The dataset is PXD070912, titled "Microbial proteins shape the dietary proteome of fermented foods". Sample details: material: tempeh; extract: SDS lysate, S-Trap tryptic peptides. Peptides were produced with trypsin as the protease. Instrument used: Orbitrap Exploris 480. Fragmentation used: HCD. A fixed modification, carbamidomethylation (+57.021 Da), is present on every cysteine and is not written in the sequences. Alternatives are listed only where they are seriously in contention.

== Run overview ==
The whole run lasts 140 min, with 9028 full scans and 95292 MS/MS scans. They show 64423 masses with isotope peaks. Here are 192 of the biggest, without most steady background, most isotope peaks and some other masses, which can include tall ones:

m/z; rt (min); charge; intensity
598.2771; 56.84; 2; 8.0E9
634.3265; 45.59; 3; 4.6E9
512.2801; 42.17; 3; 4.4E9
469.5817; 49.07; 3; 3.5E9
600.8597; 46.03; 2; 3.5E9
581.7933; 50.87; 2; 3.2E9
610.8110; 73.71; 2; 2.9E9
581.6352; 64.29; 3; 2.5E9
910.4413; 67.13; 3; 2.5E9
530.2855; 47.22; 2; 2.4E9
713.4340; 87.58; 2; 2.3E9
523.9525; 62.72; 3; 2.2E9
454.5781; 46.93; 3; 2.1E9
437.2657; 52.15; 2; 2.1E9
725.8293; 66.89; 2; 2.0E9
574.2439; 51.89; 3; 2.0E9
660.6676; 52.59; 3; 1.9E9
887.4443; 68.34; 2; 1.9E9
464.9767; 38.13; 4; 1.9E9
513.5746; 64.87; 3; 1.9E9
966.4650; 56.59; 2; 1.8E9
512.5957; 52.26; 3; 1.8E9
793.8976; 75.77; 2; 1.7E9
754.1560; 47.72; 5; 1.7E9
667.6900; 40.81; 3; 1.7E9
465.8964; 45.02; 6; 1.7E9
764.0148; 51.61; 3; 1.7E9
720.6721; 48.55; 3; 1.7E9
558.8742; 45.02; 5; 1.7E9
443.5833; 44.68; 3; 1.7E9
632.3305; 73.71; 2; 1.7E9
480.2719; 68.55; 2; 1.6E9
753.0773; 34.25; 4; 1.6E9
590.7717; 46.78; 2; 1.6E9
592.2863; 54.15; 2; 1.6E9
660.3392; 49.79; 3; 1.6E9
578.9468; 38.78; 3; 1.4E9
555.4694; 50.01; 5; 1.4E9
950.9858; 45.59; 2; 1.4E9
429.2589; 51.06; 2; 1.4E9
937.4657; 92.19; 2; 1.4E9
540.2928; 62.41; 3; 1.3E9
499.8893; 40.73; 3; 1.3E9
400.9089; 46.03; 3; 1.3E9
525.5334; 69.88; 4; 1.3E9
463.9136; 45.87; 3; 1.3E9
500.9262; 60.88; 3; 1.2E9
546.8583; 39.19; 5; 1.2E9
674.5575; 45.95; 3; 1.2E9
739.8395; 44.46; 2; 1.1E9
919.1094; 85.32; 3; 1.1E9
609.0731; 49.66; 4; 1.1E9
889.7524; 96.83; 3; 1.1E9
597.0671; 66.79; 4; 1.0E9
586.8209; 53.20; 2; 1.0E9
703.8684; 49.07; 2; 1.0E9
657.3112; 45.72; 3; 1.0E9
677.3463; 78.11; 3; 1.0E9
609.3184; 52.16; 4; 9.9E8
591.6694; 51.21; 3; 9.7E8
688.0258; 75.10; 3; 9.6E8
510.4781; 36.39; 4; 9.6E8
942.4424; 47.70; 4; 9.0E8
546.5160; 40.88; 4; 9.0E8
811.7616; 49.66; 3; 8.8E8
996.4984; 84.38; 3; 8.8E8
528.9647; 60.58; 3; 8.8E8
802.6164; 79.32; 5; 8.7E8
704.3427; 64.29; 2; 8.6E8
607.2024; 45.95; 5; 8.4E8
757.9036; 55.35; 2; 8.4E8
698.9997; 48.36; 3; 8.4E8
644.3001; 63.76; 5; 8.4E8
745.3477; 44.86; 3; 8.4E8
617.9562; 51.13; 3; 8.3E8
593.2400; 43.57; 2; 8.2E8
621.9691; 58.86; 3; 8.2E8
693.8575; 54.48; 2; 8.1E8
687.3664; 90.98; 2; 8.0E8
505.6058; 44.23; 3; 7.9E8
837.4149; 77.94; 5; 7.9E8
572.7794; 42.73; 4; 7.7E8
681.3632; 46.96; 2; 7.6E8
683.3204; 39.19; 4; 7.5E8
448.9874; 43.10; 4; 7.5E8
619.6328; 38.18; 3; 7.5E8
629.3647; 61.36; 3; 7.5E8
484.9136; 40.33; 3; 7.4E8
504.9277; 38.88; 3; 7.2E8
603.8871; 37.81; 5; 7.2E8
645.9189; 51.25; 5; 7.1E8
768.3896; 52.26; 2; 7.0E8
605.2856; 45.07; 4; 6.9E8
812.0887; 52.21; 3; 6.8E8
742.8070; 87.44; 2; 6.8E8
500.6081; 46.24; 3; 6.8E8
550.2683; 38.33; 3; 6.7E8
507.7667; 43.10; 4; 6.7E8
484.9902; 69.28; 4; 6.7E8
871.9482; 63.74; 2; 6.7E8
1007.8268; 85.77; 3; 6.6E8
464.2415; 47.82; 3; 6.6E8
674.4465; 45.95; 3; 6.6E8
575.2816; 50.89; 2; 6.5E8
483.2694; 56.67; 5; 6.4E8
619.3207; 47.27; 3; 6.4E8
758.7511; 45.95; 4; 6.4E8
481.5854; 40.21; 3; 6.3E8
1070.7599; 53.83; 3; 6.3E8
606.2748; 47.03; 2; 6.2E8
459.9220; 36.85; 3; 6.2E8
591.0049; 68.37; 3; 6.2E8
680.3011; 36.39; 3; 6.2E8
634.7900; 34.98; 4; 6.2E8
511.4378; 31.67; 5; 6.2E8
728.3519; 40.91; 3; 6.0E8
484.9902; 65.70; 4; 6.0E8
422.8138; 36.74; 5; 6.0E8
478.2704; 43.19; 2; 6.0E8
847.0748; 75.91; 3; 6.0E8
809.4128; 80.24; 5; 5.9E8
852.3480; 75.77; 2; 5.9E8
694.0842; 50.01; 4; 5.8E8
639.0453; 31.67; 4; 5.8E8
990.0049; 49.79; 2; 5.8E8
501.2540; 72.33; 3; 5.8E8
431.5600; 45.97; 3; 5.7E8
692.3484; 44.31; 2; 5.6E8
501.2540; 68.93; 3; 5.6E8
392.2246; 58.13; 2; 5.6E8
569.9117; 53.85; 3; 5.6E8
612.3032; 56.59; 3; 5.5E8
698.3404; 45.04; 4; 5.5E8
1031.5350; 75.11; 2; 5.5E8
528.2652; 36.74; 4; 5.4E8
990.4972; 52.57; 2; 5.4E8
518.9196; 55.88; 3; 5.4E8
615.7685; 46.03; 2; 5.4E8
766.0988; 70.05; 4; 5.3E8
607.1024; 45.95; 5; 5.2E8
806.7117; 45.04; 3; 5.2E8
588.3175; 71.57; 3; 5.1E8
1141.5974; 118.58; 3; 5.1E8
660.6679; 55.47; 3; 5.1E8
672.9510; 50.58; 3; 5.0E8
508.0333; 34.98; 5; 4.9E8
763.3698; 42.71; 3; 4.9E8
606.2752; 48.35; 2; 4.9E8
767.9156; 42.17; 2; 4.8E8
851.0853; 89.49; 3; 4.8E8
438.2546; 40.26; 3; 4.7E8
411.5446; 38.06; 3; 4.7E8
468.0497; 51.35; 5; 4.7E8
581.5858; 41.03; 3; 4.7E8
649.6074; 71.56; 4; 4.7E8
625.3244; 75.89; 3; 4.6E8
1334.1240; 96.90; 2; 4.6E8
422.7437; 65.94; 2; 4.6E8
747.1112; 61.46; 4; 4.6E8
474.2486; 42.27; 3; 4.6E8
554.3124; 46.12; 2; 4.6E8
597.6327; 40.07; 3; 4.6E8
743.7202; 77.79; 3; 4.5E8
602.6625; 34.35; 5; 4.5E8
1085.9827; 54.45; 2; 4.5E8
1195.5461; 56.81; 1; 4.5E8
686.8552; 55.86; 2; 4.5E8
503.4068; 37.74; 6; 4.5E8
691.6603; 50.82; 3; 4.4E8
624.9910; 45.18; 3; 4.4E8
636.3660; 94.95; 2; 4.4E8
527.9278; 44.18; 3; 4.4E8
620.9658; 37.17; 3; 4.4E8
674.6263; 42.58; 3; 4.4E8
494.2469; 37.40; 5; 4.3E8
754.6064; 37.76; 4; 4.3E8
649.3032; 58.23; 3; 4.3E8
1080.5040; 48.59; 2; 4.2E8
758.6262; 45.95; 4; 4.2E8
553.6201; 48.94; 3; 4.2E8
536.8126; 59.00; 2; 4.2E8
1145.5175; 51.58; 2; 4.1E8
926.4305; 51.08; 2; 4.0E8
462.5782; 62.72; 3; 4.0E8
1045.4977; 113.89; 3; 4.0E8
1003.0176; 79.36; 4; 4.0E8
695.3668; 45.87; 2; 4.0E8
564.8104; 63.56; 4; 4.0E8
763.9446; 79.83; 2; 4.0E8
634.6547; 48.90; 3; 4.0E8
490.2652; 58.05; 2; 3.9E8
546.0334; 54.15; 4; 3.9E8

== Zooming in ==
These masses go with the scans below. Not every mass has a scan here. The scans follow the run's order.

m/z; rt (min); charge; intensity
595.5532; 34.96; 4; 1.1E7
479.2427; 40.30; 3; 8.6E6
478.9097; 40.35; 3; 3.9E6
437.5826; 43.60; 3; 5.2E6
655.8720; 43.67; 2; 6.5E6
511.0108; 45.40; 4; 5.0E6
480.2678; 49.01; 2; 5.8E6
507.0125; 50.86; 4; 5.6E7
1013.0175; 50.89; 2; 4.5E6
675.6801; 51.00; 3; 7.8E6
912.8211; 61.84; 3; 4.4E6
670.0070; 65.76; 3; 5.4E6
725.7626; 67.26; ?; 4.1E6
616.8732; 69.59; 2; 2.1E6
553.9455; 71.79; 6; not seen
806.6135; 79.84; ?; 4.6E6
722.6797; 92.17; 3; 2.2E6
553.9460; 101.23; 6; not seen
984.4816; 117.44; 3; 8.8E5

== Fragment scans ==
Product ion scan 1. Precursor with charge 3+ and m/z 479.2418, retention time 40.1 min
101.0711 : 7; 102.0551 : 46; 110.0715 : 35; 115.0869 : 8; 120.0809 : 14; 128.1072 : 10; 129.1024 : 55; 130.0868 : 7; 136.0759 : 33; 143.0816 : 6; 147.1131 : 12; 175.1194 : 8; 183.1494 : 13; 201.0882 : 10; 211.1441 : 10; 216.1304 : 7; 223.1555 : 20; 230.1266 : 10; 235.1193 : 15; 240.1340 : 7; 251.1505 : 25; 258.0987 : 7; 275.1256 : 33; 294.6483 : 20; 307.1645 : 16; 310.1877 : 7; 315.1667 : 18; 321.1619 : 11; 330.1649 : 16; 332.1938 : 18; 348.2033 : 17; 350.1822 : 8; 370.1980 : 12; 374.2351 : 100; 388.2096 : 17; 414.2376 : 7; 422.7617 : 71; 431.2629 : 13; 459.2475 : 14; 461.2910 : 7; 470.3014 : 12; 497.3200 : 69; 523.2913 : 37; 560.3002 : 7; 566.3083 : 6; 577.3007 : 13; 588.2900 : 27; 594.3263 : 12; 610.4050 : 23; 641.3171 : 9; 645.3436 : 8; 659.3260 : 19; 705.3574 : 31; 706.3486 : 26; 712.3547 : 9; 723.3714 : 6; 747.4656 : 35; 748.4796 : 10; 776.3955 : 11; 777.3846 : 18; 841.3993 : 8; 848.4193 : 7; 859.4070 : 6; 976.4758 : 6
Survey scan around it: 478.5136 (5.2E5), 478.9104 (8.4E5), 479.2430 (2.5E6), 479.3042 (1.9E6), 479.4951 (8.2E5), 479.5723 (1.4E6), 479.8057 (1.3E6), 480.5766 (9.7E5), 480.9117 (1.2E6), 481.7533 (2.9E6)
Peak assignments: no assignments
Sequence: unidentified

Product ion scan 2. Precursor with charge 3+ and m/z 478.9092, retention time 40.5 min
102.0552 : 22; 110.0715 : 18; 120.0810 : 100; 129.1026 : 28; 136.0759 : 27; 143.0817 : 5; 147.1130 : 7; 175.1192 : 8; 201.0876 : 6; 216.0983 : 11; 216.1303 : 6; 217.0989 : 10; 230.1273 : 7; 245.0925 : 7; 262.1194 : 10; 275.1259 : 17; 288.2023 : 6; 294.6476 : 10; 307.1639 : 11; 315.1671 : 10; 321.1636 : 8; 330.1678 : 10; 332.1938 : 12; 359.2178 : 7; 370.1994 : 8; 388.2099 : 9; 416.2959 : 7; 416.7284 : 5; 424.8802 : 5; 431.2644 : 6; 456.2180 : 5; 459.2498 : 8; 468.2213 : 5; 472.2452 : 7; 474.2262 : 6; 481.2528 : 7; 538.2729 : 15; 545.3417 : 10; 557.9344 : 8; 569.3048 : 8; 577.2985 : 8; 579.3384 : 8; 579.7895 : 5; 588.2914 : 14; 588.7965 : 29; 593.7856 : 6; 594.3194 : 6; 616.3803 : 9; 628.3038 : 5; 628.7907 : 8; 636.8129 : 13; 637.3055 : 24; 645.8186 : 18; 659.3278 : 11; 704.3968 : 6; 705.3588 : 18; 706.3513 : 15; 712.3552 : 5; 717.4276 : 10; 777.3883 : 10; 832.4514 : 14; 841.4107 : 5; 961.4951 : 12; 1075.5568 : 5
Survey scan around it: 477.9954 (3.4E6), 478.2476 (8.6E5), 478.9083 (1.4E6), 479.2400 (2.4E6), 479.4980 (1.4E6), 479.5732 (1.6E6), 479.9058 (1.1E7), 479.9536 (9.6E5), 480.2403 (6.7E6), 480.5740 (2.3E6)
Peak assignments:
- imm. E, 102.0552
- imm. H, 110.0715
- y1-18, 129.1026
- imm. Y, 136.0759
- y1, 147.1130
- b4^2, 230.1273
- b2, 275.1259
- b5^2, 294.6476
- y3-17, 315.1671
- b6-18^2, 321.1636
- b6^2, 330.1678
- y3, 332.1938
- b3-18, 370.1994
- b3, 388.2099
- y4, 431.2644
- b4, 459.2498
- y5-17, 577.2985
- b5, 588.2914
- b6, 659.3278
- y6, 705.3588
- b7-18, 712.3552
Sequence: HHLAEAAE(-18.01)YVGQK
Reliability: probable, 90%

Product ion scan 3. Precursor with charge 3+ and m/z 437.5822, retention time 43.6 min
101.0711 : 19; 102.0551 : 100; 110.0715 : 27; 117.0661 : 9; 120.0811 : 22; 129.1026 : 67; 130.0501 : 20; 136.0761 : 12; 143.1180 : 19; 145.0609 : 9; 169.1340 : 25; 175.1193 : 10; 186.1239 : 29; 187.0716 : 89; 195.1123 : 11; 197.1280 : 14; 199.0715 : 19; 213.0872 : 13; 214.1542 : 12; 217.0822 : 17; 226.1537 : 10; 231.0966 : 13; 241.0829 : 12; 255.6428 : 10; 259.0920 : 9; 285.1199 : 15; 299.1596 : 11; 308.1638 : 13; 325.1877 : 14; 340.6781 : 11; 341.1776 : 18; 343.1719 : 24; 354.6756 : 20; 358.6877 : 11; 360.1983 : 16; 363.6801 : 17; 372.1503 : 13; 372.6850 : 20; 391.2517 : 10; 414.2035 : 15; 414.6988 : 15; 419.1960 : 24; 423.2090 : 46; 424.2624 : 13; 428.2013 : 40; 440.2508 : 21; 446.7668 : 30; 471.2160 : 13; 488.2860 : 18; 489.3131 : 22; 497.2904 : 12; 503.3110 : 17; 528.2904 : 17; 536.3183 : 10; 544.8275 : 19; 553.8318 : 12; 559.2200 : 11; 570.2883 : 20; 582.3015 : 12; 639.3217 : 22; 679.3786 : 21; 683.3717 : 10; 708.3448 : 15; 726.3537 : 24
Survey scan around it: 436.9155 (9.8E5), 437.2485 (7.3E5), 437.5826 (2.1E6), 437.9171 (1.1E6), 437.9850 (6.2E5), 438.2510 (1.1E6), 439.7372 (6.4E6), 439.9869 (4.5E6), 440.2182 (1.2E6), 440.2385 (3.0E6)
Peak assignments:
- imm. Q, 101.0711
- imm. E, 102.0551
- y2-18, 187.0716
- b2, 226.1537
- b3, 341.1776
- b4, 440.2508
- b8^2, 446.7668
- b9^2, 503.3110
- b10-18^2, 544.8275
- b10^2, 553.8318
- y7-17, 726.3537
Sequence: KPDVKPVQITEG
Reliability: confident, 99%

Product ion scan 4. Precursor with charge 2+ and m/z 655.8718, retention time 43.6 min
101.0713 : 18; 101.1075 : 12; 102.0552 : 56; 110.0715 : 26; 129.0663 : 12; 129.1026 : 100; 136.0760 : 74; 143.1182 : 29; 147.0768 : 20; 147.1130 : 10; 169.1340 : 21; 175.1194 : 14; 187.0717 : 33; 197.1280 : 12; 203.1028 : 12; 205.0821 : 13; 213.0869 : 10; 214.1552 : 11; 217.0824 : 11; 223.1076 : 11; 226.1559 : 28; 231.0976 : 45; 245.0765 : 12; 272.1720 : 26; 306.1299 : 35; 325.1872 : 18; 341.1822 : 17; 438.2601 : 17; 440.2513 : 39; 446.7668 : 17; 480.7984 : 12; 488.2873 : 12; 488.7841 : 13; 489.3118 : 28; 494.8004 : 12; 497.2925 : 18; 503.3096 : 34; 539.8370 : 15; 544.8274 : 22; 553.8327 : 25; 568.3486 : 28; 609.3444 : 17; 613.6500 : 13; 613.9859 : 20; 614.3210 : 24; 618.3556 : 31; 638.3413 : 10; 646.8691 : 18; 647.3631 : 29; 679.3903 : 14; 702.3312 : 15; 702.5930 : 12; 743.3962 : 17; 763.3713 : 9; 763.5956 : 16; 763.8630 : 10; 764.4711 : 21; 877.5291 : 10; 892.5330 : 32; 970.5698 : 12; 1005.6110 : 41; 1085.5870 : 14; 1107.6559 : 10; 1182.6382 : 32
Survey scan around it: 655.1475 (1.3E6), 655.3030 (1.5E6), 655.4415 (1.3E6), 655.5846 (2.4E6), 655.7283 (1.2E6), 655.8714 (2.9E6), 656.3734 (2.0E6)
The same neutral mass as scan 3, at another charge and at about the same time. Shared peaks include scan 3's b2, b3, b4, b8^2, b9^2 and b10^2.
Peak assignments:
- imm. Q, 101.0713
- a1, 101.1075
- imm. E, 102.0552
- int. PV-28, 169.1340
- y2-18, 187.0717
- int. PV, 197.1280
- int. TE-28, 203.1028
- y2, 205.0821
- int. PD, 213.0869
- b2, 226.1559
- int. TE, 231.0976
- y3, 306.1299
- int. PVQ, 325.1872
- b3, 341.1822
- b4, 440.2513
- b8^2, 446.7668
- b9-17^2, 494.8004
- b9^2, 503.3096
- b10-18^2, 544.8274
- b10^2, 553.8327
- b5, 568.3486
- b11-18^2, 609.3444
- b11^2, 618.3556
- precursor-18^2, 646.8691
- precursor-17^2, 647.3631
- y7, 743.3962
- b7, 764.4711
- b8, 892.5330
- y9, 970.5698
- b9, 1005.6110
- y10, 1085.5870
- y11, 1182.6382
Sequence: KPDVKPVQITEG
Reliability: confident, 99%

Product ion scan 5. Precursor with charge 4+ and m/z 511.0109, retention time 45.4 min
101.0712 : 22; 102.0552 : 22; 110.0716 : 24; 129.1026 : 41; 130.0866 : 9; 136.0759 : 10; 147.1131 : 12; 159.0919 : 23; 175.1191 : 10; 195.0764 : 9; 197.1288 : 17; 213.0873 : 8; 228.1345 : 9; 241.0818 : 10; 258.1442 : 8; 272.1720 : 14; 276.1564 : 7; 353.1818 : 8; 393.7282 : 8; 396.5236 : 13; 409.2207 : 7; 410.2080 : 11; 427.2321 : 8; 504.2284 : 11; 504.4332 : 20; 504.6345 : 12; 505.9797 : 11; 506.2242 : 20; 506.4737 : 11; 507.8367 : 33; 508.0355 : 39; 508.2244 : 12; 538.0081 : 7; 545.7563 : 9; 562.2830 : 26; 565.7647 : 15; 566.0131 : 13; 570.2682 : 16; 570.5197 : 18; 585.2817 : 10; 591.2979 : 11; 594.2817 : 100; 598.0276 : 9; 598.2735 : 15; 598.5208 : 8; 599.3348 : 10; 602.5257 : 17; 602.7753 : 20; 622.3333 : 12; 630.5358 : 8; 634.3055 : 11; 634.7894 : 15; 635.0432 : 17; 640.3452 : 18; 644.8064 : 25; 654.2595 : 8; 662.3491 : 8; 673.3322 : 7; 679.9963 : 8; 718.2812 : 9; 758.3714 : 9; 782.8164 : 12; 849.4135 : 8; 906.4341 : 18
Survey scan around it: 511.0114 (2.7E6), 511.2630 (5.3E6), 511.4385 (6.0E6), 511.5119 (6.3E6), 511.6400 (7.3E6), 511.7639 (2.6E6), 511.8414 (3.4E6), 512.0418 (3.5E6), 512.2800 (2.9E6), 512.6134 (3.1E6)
Peak assignments:
- a1, 101.0712
- imm. E, 102.0552
- imm. H, 110.0716
- y1-18, 129.1026
- y1-17, 130.0866
- y1, 147.1131
- y2-18, 258.1442
- y2, 276.1564
- b3-17, 353.1818
- y9^3, 396.5236
- b4-18, 409.2207
- b4-17, 410.2080
- b4, 427.2321
- y8^2, 545.7563
- y9-64^2, 562.2830
- y9-18^2, 585.2817
- y9^2, 594.2817
- b6-18, 622.3333
- b6, 640.3452
- y10^2, 644.8064
- y5, 673.3322
- y12^2, 758.3714
Sequence: QLQGVNLTPCEKHIM(+15.99)EK
Reliability: confident, 99%

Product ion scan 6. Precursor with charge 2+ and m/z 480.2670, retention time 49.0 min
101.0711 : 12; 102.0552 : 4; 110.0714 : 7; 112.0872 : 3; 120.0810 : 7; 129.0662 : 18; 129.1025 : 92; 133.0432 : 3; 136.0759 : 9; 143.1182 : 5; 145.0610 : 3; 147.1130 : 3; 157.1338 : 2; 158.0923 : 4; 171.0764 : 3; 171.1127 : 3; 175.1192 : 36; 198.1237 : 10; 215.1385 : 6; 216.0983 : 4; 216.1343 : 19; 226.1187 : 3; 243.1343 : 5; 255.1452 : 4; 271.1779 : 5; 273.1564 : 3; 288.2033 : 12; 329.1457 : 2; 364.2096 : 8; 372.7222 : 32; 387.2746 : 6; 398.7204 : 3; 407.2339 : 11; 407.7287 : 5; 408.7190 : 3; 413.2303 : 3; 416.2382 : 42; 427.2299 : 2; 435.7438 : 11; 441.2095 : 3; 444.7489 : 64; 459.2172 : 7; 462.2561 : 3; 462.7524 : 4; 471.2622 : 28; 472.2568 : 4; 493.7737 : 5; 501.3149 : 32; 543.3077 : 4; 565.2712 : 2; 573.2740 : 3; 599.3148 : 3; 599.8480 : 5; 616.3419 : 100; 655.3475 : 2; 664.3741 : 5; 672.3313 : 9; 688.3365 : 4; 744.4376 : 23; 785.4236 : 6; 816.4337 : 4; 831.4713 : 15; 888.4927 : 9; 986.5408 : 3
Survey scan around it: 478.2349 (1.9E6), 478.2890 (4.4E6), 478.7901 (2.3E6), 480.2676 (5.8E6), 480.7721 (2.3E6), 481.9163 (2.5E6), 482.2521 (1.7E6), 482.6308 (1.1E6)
Peak assignments:
- a2, 101.0711
- imm. R-17, 112.0872
- b2, 129.0662
- int. GS, 145.0610
- y1-17, 158.0923
- y1, 175.1192
- int. SK-18, 198.1237
- b3, 216.0983
- int. SK, 216.1343
- int. GSK-18, 255.1452
- y2-17, 271.1779
- int. GSK, 273.1564
- y2, 288.2033
- int. DNV, 329.1457
- y6-17^2, 364.2096
- y6^2, 372.7222
- y3, 387.2746
- y7-18^2, 407.2339
- y7-17^2, 407.7287
- y7^2, 416.2382
- y8-18^2, 435.7438
- b5-18, 441.2095
- y8^2, 444.7489
- b5, 459.2172
- precursor-18^2, 471.2622
- y4, 501.3149
- y5-17, 599.3148
- y5, 616.3419
- b7, 672.3313
- y6, 744.4376
- b8, 785.4236
- y7, 831.4713
- y8, 888.4927
Sequence: AGSKDNVIR
Reliability: confident, 99%

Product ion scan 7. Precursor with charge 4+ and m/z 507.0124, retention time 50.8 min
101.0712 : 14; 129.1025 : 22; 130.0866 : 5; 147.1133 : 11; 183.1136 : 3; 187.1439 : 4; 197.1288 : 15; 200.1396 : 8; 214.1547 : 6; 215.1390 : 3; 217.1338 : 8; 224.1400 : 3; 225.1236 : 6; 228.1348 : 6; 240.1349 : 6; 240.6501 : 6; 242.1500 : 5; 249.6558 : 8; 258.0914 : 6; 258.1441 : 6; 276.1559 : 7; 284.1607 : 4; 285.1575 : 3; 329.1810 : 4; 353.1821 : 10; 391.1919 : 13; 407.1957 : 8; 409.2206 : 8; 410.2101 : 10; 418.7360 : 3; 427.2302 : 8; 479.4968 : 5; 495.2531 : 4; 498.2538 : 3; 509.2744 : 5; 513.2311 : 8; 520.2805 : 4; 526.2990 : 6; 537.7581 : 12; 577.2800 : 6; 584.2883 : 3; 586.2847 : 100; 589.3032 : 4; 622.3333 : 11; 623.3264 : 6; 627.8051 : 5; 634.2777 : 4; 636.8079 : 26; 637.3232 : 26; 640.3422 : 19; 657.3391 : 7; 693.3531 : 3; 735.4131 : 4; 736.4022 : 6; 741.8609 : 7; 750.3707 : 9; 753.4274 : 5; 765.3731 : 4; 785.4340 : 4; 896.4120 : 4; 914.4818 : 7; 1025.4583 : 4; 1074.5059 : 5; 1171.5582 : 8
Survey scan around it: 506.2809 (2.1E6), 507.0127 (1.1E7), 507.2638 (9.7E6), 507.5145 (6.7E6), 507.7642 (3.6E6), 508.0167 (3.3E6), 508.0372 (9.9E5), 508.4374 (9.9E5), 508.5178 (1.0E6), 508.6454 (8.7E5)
Against scan 5, this peptide measures about 15.99 Da lighter. Recurring here: scan 5's b4, b6, y1 and y2. Shifted by that mass, divided by the ion's charge: scan 5's y5 to 657.3391, y8^2 to 537.7581, y9^2 to 586.2847, y9^3 to 391.1919, y10^2 to 636.8079.
Peak assignments:
- a1, 101.0712
- y1-18, 129.1025
- y1-17, 130.0866
- y1, 147.1133
- int. LT-28, 187.1439
- int. LT-18, 197.1288
- int. NL-28, 200.1396
- a2, 214.1547
- int. LT, 215.1390
- b2-18, 224.1400
- b2-17, 225.1236
- int. NL, 228.1348
- b2, 242.1500
- int. PC, 258.0914
- y2-18, 258.1441
- y2, 276.1559
- int. QGV, 285.1575
- int. NLT, 329.1810
- b3-17, 353.1821
- y9^3, 391.1919
- y3, 407.1957
- b4-18, 409.2206
- b4, 427.2302
- b5-17, 509.2744
- y4, 520.2805
- b5, 526.2990
- y8^2, 537.7581
- y9-18^2, 577.2800
- y9^2, 586.2847
- b6-18, 622.3333
- y10-18^2, 627.8051
- y10^2, 636.8079
- b6, 640.3422
- y5, 657.3391
- y11^2, 693.3531
- b7-18, 735.4131
- b7-17, 736.4022
- y12-17^2, 741.8609
- y12^2, 750.3707
- b7, 753.4274
- int. PCEKHI, 765.3731
- y6, 785.4340
- y7, 914.4818
- y8, 1074.5059
- y9, 1171.5582
Sequence: QLQGVNLTPCEKHIMEK
Reliability: confident, 99%

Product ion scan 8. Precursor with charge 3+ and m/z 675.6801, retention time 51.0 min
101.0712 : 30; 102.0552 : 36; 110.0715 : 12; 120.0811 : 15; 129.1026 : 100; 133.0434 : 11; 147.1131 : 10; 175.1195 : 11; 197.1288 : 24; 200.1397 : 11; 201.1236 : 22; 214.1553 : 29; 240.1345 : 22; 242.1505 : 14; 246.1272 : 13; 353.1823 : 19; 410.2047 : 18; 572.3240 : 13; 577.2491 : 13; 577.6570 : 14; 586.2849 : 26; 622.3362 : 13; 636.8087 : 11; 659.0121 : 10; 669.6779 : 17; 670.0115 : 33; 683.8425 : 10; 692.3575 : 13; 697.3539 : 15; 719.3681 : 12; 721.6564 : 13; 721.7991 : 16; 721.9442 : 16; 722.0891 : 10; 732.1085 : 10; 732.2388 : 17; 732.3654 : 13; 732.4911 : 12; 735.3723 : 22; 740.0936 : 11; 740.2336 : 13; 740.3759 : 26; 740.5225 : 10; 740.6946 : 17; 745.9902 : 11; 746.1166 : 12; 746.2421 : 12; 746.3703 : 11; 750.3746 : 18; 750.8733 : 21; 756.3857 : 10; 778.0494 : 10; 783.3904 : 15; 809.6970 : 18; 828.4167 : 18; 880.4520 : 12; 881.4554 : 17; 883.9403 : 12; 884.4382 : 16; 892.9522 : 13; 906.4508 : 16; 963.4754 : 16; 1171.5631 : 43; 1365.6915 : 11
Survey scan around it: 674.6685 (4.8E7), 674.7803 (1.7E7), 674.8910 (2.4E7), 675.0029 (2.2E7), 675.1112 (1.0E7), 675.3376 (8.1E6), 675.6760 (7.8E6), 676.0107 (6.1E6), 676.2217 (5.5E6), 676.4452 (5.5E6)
The same neutral mass as scan 7, at another charge and at about the same time. Shared peaks include that scan's b2, y1, y9, y9^2, y10^2 and y12^2.
Peak assignments:
- a1, 101.0712
- imm. E, 102.0552
- imm. H, 110.0715
- y1-18, 129.1026
- imm. C(cam), 133.0434
- y1, 147.1131
- a2, 214.1553
- b2, 242.1505
- b3-17, 353.1823
- b4-17, 410.2047
- y9^2, 586.2849
- b6-18, 622.3362
- y10^2, 636.8087
- precursor-18^3, 669.6779
- precursor-17^3, 670.0115
- y12^2, 750.3746
- y12^2 M+1, 750.8733
- y14^2, 828.4167
- y15-17^2, 883.9403
- y15-17^2 M+1, 884.4382
- y9, 1171.5631
Sequence: QLQGVNLTPCEKHIMEK
Reliability: probable, 90%

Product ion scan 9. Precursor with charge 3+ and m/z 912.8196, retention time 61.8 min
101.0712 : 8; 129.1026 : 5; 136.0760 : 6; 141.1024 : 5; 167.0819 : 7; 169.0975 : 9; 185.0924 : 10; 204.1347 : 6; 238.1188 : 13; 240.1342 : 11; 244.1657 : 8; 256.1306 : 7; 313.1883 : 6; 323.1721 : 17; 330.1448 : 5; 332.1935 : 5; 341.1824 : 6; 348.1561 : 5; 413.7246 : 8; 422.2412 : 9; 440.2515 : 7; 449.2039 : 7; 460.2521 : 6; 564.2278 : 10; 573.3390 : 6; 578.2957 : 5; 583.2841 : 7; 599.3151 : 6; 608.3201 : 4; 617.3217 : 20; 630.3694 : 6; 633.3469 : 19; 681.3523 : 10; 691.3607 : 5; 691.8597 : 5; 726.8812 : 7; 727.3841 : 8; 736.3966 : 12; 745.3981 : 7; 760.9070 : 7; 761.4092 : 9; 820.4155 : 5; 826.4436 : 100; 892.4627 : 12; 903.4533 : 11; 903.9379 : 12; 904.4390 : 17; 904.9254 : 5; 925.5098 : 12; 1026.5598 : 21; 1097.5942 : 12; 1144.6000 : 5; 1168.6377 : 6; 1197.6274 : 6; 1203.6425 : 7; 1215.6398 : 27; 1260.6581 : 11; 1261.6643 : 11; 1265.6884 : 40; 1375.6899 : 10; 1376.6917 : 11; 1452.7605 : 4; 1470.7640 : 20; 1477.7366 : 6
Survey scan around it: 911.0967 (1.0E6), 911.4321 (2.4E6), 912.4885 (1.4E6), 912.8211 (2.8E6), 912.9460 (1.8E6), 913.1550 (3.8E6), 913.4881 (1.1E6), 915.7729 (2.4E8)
Peak assignments:
- imm. Q, 101.0712
- y1-18, 129.1026
- int. AP-28, 141.1024
- int. PS-18, 167.0819
- int. AP, 169.0975
- int. PS, 185.0924
- int. APS-18, 238.1188
- int. APA, 240.1342
- y2, 244.1657
- int. APS, 256.1306
- b3, 313.1883
- int. PAAT, 341.1824
- y8^2, 413.7246
- int. PVDK, 440.2515
- int. PQSAQA, 583.2841
- b12-18^2, 599.3151
- b12^2, 608.3201
- y13^2, 633.3469
- b7, 681.3523
- b14-18^2, 691.3607
- b14-18^2 M+1, 691.8597
- b15-18^2, 726.8812
- b15-18^2 M+1, 727.3841
- y16^2, 760.9070
- y16^2 M+1, 761.4092
- y8, 826.4436
- y9, 925.5098
- y10, 1026.5598
- y11, 1097.5942
- b11, 1144.6000
- y12, 1168.6377
- b12-18, 1197.6274
- b12, 1215.6398
- y13, 1265.6884
- b15-18, 1452.7605
- b15, 1470.7640
Sequence: LAQGPVDKSFTAPSAPAATVPQSAQAPK via the M+1 peak
Reliability: probable, 90%

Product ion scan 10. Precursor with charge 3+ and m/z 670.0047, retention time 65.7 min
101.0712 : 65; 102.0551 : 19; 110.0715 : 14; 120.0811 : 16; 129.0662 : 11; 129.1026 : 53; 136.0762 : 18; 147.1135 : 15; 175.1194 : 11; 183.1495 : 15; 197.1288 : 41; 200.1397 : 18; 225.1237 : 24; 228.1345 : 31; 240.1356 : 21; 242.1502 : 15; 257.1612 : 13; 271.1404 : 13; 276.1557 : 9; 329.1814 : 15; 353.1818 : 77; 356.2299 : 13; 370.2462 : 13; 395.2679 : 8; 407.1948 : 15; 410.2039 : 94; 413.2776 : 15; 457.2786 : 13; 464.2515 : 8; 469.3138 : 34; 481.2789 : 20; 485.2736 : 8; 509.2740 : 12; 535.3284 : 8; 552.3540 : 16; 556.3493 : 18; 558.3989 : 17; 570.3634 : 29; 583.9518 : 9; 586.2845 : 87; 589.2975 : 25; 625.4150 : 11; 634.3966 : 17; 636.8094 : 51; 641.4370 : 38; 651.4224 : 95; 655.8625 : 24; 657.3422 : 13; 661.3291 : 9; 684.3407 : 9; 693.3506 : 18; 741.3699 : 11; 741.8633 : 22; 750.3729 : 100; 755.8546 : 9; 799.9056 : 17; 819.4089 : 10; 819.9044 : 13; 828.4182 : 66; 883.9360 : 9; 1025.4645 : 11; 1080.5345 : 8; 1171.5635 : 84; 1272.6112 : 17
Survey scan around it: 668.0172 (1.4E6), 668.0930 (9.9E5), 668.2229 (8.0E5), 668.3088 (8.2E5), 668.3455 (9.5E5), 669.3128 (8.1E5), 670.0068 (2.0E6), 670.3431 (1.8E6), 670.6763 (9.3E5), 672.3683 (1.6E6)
Compared with scan 8, this peptide measures about 17.03 Da lighter. Recurring here: that scan's y1, y9, y9^2, y10^2, y12^2 and y14^2. Moved by the same mass: that scan's b2 to 225.1237.
Peak assignments:
- imm. Q, 101.0712
- imm. E, 102.0551
- imm. H, 110.0715
- y1-18, 129.1026
- y1, 147.1135
- a2, 197.1288
- int. NL-28, 200.1397
- b2, 225.1237
- int. NL, 228.1345
- int. LQ, 242.1502
- int. GVN, 271.1404
- y2, 276.1557
- int. NLT, 329.1814
- b3, 353.1818
- y3, 407.1948
- b4, 410.2039
- a5, 481.2789
- b5, 509.2740
- y9^2, 586.2845
- y10^2, 636.8094
- y5, 657.3422
- y11-18^2, 684.3407
- y11^2, 693.3506
- y12-18^2, 741.3699
- y12-17^2, 741.8633
- y12^2, 750.3729
- y13^2, 799.9056
- y14-18^2, 819.4089
- y14-17^2, 819.9044
- y14^2, 828.4182
- y15-17^2, 883.9360
- y9, 1171.5635
- y10, 1272.6112
Sequence: (-17.03)-QLQGVNLTPCEKHIMEK
Reliability: confident, 99%

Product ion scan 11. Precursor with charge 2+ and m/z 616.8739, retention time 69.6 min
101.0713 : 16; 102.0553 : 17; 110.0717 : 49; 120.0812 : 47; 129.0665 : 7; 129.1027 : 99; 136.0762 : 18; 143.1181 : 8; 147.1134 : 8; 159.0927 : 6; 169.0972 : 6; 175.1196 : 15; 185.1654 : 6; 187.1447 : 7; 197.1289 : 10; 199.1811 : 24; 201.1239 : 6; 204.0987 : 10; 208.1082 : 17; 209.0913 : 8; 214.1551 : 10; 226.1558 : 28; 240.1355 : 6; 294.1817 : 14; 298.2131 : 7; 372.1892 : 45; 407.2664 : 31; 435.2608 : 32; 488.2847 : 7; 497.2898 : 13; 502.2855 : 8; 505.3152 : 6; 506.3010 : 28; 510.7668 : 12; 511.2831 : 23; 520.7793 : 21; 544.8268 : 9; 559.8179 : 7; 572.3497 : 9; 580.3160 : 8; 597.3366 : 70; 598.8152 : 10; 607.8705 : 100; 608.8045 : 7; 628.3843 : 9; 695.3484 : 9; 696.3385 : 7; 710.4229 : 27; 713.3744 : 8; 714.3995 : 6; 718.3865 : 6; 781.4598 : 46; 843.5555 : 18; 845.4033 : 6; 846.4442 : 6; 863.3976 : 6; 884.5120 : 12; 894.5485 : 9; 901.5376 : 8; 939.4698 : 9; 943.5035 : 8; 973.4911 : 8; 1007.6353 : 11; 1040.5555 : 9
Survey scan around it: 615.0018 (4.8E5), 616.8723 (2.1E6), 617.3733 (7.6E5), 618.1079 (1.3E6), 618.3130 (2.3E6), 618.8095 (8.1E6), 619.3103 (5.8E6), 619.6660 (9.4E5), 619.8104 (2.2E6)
Peak assignments:
- a1, 101.0713
- int. PA, 169.0972
- y2, 204.0987
- b2-18, 208.1082
- b2-17, 209.0913
- int. PK, 226.1558
- int. LIA, 298.2131
- y4, 372.1892
- b4-17, 435.2608
- b5-18, 505.3152
- b5-17, 506.3010
- b11^2, 572.3497
- y6-17, 580.3160
- y6, 597.3366
- precursor-18^2, 607.8705
- y7, 710.4229
- y8, 781.4598
- b8-18, 843.5555
- y9, 894.5485
- y10, 1007.6353
Sequence: QPLIALPKPANA
Reliability: confident, 99%

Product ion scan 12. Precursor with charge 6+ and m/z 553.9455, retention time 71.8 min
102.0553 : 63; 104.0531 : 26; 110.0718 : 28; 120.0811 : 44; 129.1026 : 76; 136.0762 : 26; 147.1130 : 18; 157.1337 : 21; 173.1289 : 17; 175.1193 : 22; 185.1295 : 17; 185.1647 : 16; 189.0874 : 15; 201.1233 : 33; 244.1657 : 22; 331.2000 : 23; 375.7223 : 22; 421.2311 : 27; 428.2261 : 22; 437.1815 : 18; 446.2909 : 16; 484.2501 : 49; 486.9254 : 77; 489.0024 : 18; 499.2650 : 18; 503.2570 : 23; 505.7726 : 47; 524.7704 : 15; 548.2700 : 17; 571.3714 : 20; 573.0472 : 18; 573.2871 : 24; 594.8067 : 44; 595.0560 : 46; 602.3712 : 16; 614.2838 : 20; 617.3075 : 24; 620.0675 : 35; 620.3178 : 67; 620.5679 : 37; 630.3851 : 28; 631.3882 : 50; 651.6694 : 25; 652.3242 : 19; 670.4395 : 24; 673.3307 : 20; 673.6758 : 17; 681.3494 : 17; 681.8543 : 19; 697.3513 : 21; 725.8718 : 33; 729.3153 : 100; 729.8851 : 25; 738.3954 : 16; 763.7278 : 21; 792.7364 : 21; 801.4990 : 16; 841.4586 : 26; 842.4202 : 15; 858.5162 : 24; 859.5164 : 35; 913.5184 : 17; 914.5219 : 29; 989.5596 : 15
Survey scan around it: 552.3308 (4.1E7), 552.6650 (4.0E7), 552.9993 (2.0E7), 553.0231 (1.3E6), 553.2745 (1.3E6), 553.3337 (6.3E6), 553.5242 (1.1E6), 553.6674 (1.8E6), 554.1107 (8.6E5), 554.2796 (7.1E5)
Peak assignments:
- imm. E, 102.0553
- imm. H, 110.0718
- b2-17^2, 120.0811
- y1, 175.1193
- b4, 428.2261
- y11^3, 486.9254
- b5, 499.2650
- b6, 614.2838
- b7, 729.3153
- y11^2, 729.8851
- y19^3, 763.7278
- y20^3, 792.7364
Sequence: RVGDADDITSSLAHAHVDWRETDKAHIFR
Reliability: probable, 90%

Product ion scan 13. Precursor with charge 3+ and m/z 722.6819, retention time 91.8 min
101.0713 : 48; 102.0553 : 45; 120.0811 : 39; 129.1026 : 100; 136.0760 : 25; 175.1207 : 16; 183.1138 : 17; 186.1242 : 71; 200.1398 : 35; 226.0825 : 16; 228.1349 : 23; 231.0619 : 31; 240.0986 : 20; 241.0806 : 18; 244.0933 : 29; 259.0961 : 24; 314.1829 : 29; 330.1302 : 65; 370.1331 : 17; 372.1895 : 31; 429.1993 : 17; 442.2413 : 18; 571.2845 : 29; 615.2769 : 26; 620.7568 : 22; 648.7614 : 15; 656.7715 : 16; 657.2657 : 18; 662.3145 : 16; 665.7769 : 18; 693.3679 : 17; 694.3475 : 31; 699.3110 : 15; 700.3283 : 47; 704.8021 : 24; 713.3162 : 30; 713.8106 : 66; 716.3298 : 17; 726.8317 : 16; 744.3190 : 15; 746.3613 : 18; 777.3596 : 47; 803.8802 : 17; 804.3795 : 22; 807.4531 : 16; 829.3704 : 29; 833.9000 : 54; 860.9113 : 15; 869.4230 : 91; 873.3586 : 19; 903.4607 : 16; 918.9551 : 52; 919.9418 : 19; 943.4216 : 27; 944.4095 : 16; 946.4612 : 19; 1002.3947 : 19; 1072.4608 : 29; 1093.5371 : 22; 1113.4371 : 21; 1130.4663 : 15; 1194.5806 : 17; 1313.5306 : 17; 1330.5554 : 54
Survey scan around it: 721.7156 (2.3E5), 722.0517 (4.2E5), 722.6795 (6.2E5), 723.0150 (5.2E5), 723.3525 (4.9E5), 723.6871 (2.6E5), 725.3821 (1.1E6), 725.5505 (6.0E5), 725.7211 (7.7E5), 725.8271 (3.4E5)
Peak assignments:
- imm. E, 102.0553
- imm. F, 120.0811
- y1, 175.1207
- b2, 231.0619
- b3, 330.1302
- b4, 429.1993
- y11^2, 662.3145
- y12^2, 726.8317
- y13^2, 777.3596
- y14^2, 833.9000
- y15-17^2, 860.9113
- y15^2, 869.4230
- y16^2, 918.9551
- y8, 946.4612
- y9, 1093.5371
- y10, 1194.5806
Sequence: DDVVALTEETFENEVGKDR
Reliability: confident, 99%

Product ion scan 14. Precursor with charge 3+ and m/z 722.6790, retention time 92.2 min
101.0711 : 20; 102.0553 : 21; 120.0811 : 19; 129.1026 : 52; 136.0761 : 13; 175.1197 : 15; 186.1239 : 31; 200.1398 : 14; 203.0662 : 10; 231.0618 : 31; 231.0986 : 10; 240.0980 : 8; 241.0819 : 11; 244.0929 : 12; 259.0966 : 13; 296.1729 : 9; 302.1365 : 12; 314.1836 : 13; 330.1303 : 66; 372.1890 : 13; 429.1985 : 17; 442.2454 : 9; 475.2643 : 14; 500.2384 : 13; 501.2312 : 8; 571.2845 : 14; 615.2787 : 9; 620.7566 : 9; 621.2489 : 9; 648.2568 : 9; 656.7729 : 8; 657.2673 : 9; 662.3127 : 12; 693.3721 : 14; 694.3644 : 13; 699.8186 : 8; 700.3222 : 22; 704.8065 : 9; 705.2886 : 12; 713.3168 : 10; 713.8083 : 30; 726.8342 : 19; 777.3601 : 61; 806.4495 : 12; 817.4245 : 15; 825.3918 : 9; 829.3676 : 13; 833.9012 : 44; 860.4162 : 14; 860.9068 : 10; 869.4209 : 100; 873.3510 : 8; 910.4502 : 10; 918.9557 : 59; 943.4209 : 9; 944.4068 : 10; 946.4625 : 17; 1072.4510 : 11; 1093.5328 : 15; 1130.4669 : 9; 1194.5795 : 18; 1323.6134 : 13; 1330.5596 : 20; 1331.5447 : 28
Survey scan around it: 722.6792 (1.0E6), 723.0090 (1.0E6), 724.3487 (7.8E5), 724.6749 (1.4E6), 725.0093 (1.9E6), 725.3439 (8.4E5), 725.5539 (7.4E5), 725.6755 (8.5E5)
Same precursor as scan 13 and at about the same time. The peaks in common include that scan's y9, y10, y11^2, y12^2, y13^2, y14^2, y15^2 and y16^2.
Peak assignments:
- imm. E, 102.0553
- imm. F, 120.0811
- y1, 175.1197
- int. GK, 186.1239
- a2, 203.0662
- b2, 231.0618
- int. TE, 231.0986
- int. EN, 244.0929
- a3, 302.1365
- b3, 330.1303
- b4, 429.1985
- y4, 475.2643
- b5, 500.2384
- y11^2, 662.3127
- y12^2, 726.8342
- y13^2, 777.3601
- y7, 817.4245
- y14^2, 833.9012
- y15-18^2, 860.4162
- y15-17^2, 860.9068
- y15^2, 869.4209
- y16-17^2, 910.4502
- y16^2, 918.9557
- y8, 946.4625
- y9, 1093.5328
- y10, 1194.5795
- y11, 1323.6134
Sequence: DDVVALTEETFENEVGKDR
Reliability: confident, 99%

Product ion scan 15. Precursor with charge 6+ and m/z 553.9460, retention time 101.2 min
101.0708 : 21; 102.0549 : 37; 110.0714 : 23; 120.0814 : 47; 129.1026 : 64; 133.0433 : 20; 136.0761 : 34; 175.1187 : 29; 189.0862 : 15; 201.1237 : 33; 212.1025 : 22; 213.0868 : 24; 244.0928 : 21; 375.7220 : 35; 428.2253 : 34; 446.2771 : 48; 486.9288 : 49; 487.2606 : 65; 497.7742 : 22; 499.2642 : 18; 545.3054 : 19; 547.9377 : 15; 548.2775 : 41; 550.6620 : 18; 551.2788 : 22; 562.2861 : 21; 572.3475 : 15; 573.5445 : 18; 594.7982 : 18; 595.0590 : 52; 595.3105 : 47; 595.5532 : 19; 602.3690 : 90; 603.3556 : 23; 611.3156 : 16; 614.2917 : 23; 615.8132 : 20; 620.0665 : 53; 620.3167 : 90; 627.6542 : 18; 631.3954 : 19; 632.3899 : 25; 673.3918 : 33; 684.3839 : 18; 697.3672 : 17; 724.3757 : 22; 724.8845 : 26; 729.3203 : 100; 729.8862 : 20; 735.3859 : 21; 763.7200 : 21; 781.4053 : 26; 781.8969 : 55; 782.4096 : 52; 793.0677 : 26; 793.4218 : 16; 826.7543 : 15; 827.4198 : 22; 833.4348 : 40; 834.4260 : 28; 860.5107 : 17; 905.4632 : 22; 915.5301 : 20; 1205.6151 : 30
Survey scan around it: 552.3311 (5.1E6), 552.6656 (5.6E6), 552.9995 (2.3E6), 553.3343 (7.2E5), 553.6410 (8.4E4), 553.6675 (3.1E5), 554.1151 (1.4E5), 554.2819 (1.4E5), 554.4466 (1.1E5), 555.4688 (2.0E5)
Same precursor as scan 12, but 29 min later. Recurring here: that scan's b4, b5, b6, b7, y1, y11^2, y11^3 and y19^3.
Peak assignments:
- imm. E, 102.0549
- imm. H, 110.0714
- imm. F, 120.0814
- y1, 175.1187
- int. GDA, 244.0928
- b4, 428.2253
- y11^3, 486.9288
- y11^3 M+1, 487.2606
- b5, 499.2642
- b6, 614.2917
- b12^2, 615.8132
- y15^3, 627.6542
- b7, 729.3203
- y11^2, 729.8862
- y19^3, 763.7200
- y14^2, 905.4632
Sequence: RVGDADDITSSLAHAHVDWRETDKAHIFR
Reliability: probable, 90%

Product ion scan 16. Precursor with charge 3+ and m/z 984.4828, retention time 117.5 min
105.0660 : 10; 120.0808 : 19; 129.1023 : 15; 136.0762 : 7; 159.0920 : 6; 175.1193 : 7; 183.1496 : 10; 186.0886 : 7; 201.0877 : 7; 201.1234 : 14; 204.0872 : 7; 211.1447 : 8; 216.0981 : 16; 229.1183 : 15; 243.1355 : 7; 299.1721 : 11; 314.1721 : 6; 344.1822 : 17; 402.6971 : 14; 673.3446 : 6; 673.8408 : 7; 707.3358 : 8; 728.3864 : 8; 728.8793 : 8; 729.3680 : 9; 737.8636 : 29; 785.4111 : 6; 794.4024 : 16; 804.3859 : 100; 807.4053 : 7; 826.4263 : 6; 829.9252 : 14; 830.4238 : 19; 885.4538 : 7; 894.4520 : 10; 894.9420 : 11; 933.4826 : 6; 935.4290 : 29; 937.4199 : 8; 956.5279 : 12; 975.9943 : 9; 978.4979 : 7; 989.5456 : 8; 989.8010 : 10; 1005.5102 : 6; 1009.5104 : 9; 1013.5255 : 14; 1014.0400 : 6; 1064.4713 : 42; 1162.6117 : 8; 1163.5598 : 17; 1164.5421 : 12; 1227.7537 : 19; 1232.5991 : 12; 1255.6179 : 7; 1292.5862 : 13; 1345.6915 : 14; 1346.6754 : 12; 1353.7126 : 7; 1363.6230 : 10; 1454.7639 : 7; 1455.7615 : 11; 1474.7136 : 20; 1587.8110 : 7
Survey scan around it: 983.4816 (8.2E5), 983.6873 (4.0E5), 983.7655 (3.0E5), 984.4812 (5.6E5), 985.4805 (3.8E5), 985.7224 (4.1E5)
Peak assignments:
- imm. F, 120.0808
- y1, 175.1193
- int. AE, 201.0877
- a2, 201.1234
- int. SQ, 216.0981
- b2, 229.1183
- int. LE, 243.1355
- int. ELA, 314.1721
- y7^2, 402.6971
- b12^2, 673.3446
- b12^2 M+1, 673.8408
- y6, 707.3358
- b13^2, 737.8636
- b14-18^2, 785.4111
- b14^2, 794.4024
- y7, 804.3859
- b15^2, 829.9252
- b15^2 M+1, 830.4238
- b16-18^2, 885.4538
- b16^2, 894.4520
- y8, 935.4290
- y9, 1064.4713
- b11, 1232.5991
- y11, 1292.5862
- b12, 1345.6915
- y12, 1363.6230
- b13, 1474.7136
- b14, 1587.8110
Sequence: DLSQADFGRLEIELAEVEMPGLMACR via the M+1 peak
Reliability: probable, 90%

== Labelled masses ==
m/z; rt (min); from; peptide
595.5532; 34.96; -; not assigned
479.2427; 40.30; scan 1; not assigned
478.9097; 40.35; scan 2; HHLAEAAE(-18.01)YVGQK
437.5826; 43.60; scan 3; KPDVKPVQITEG
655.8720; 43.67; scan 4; KPDVKPVQITEG
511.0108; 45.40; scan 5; QLQGVNLTPCEKHIM(+15.99)EK
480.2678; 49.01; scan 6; AGSKDNVIR
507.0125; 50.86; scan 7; QLQGVNLTPCEKHIMEK
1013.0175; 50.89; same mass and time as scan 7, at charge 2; QLQGVNLTPCEKHIMEK
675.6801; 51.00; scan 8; QLQGVNLTPCEKHIMEK
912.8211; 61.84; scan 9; LAQGPVDKSFTAPSAPAATVPQSAQAPK via the M+1 peak
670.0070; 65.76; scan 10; (-17.03)-QLQGVNLTPCEKHIMEK
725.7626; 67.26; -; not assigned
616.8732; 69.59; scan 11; QPLIALPKPANA
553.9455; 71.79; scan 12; RVGDADDITSSLAHAHVDWRETDKAHIFR
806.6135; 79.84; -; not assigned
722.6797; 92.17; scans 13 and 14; DDVVALTEETFENEVGKDR
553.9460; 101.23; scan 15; RVGDADDITSSLAHAHVDWRETDKAHIFR
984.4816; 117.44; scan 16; DLSQADFGRLEIELAEVEMPGLMACR via the M+1 peak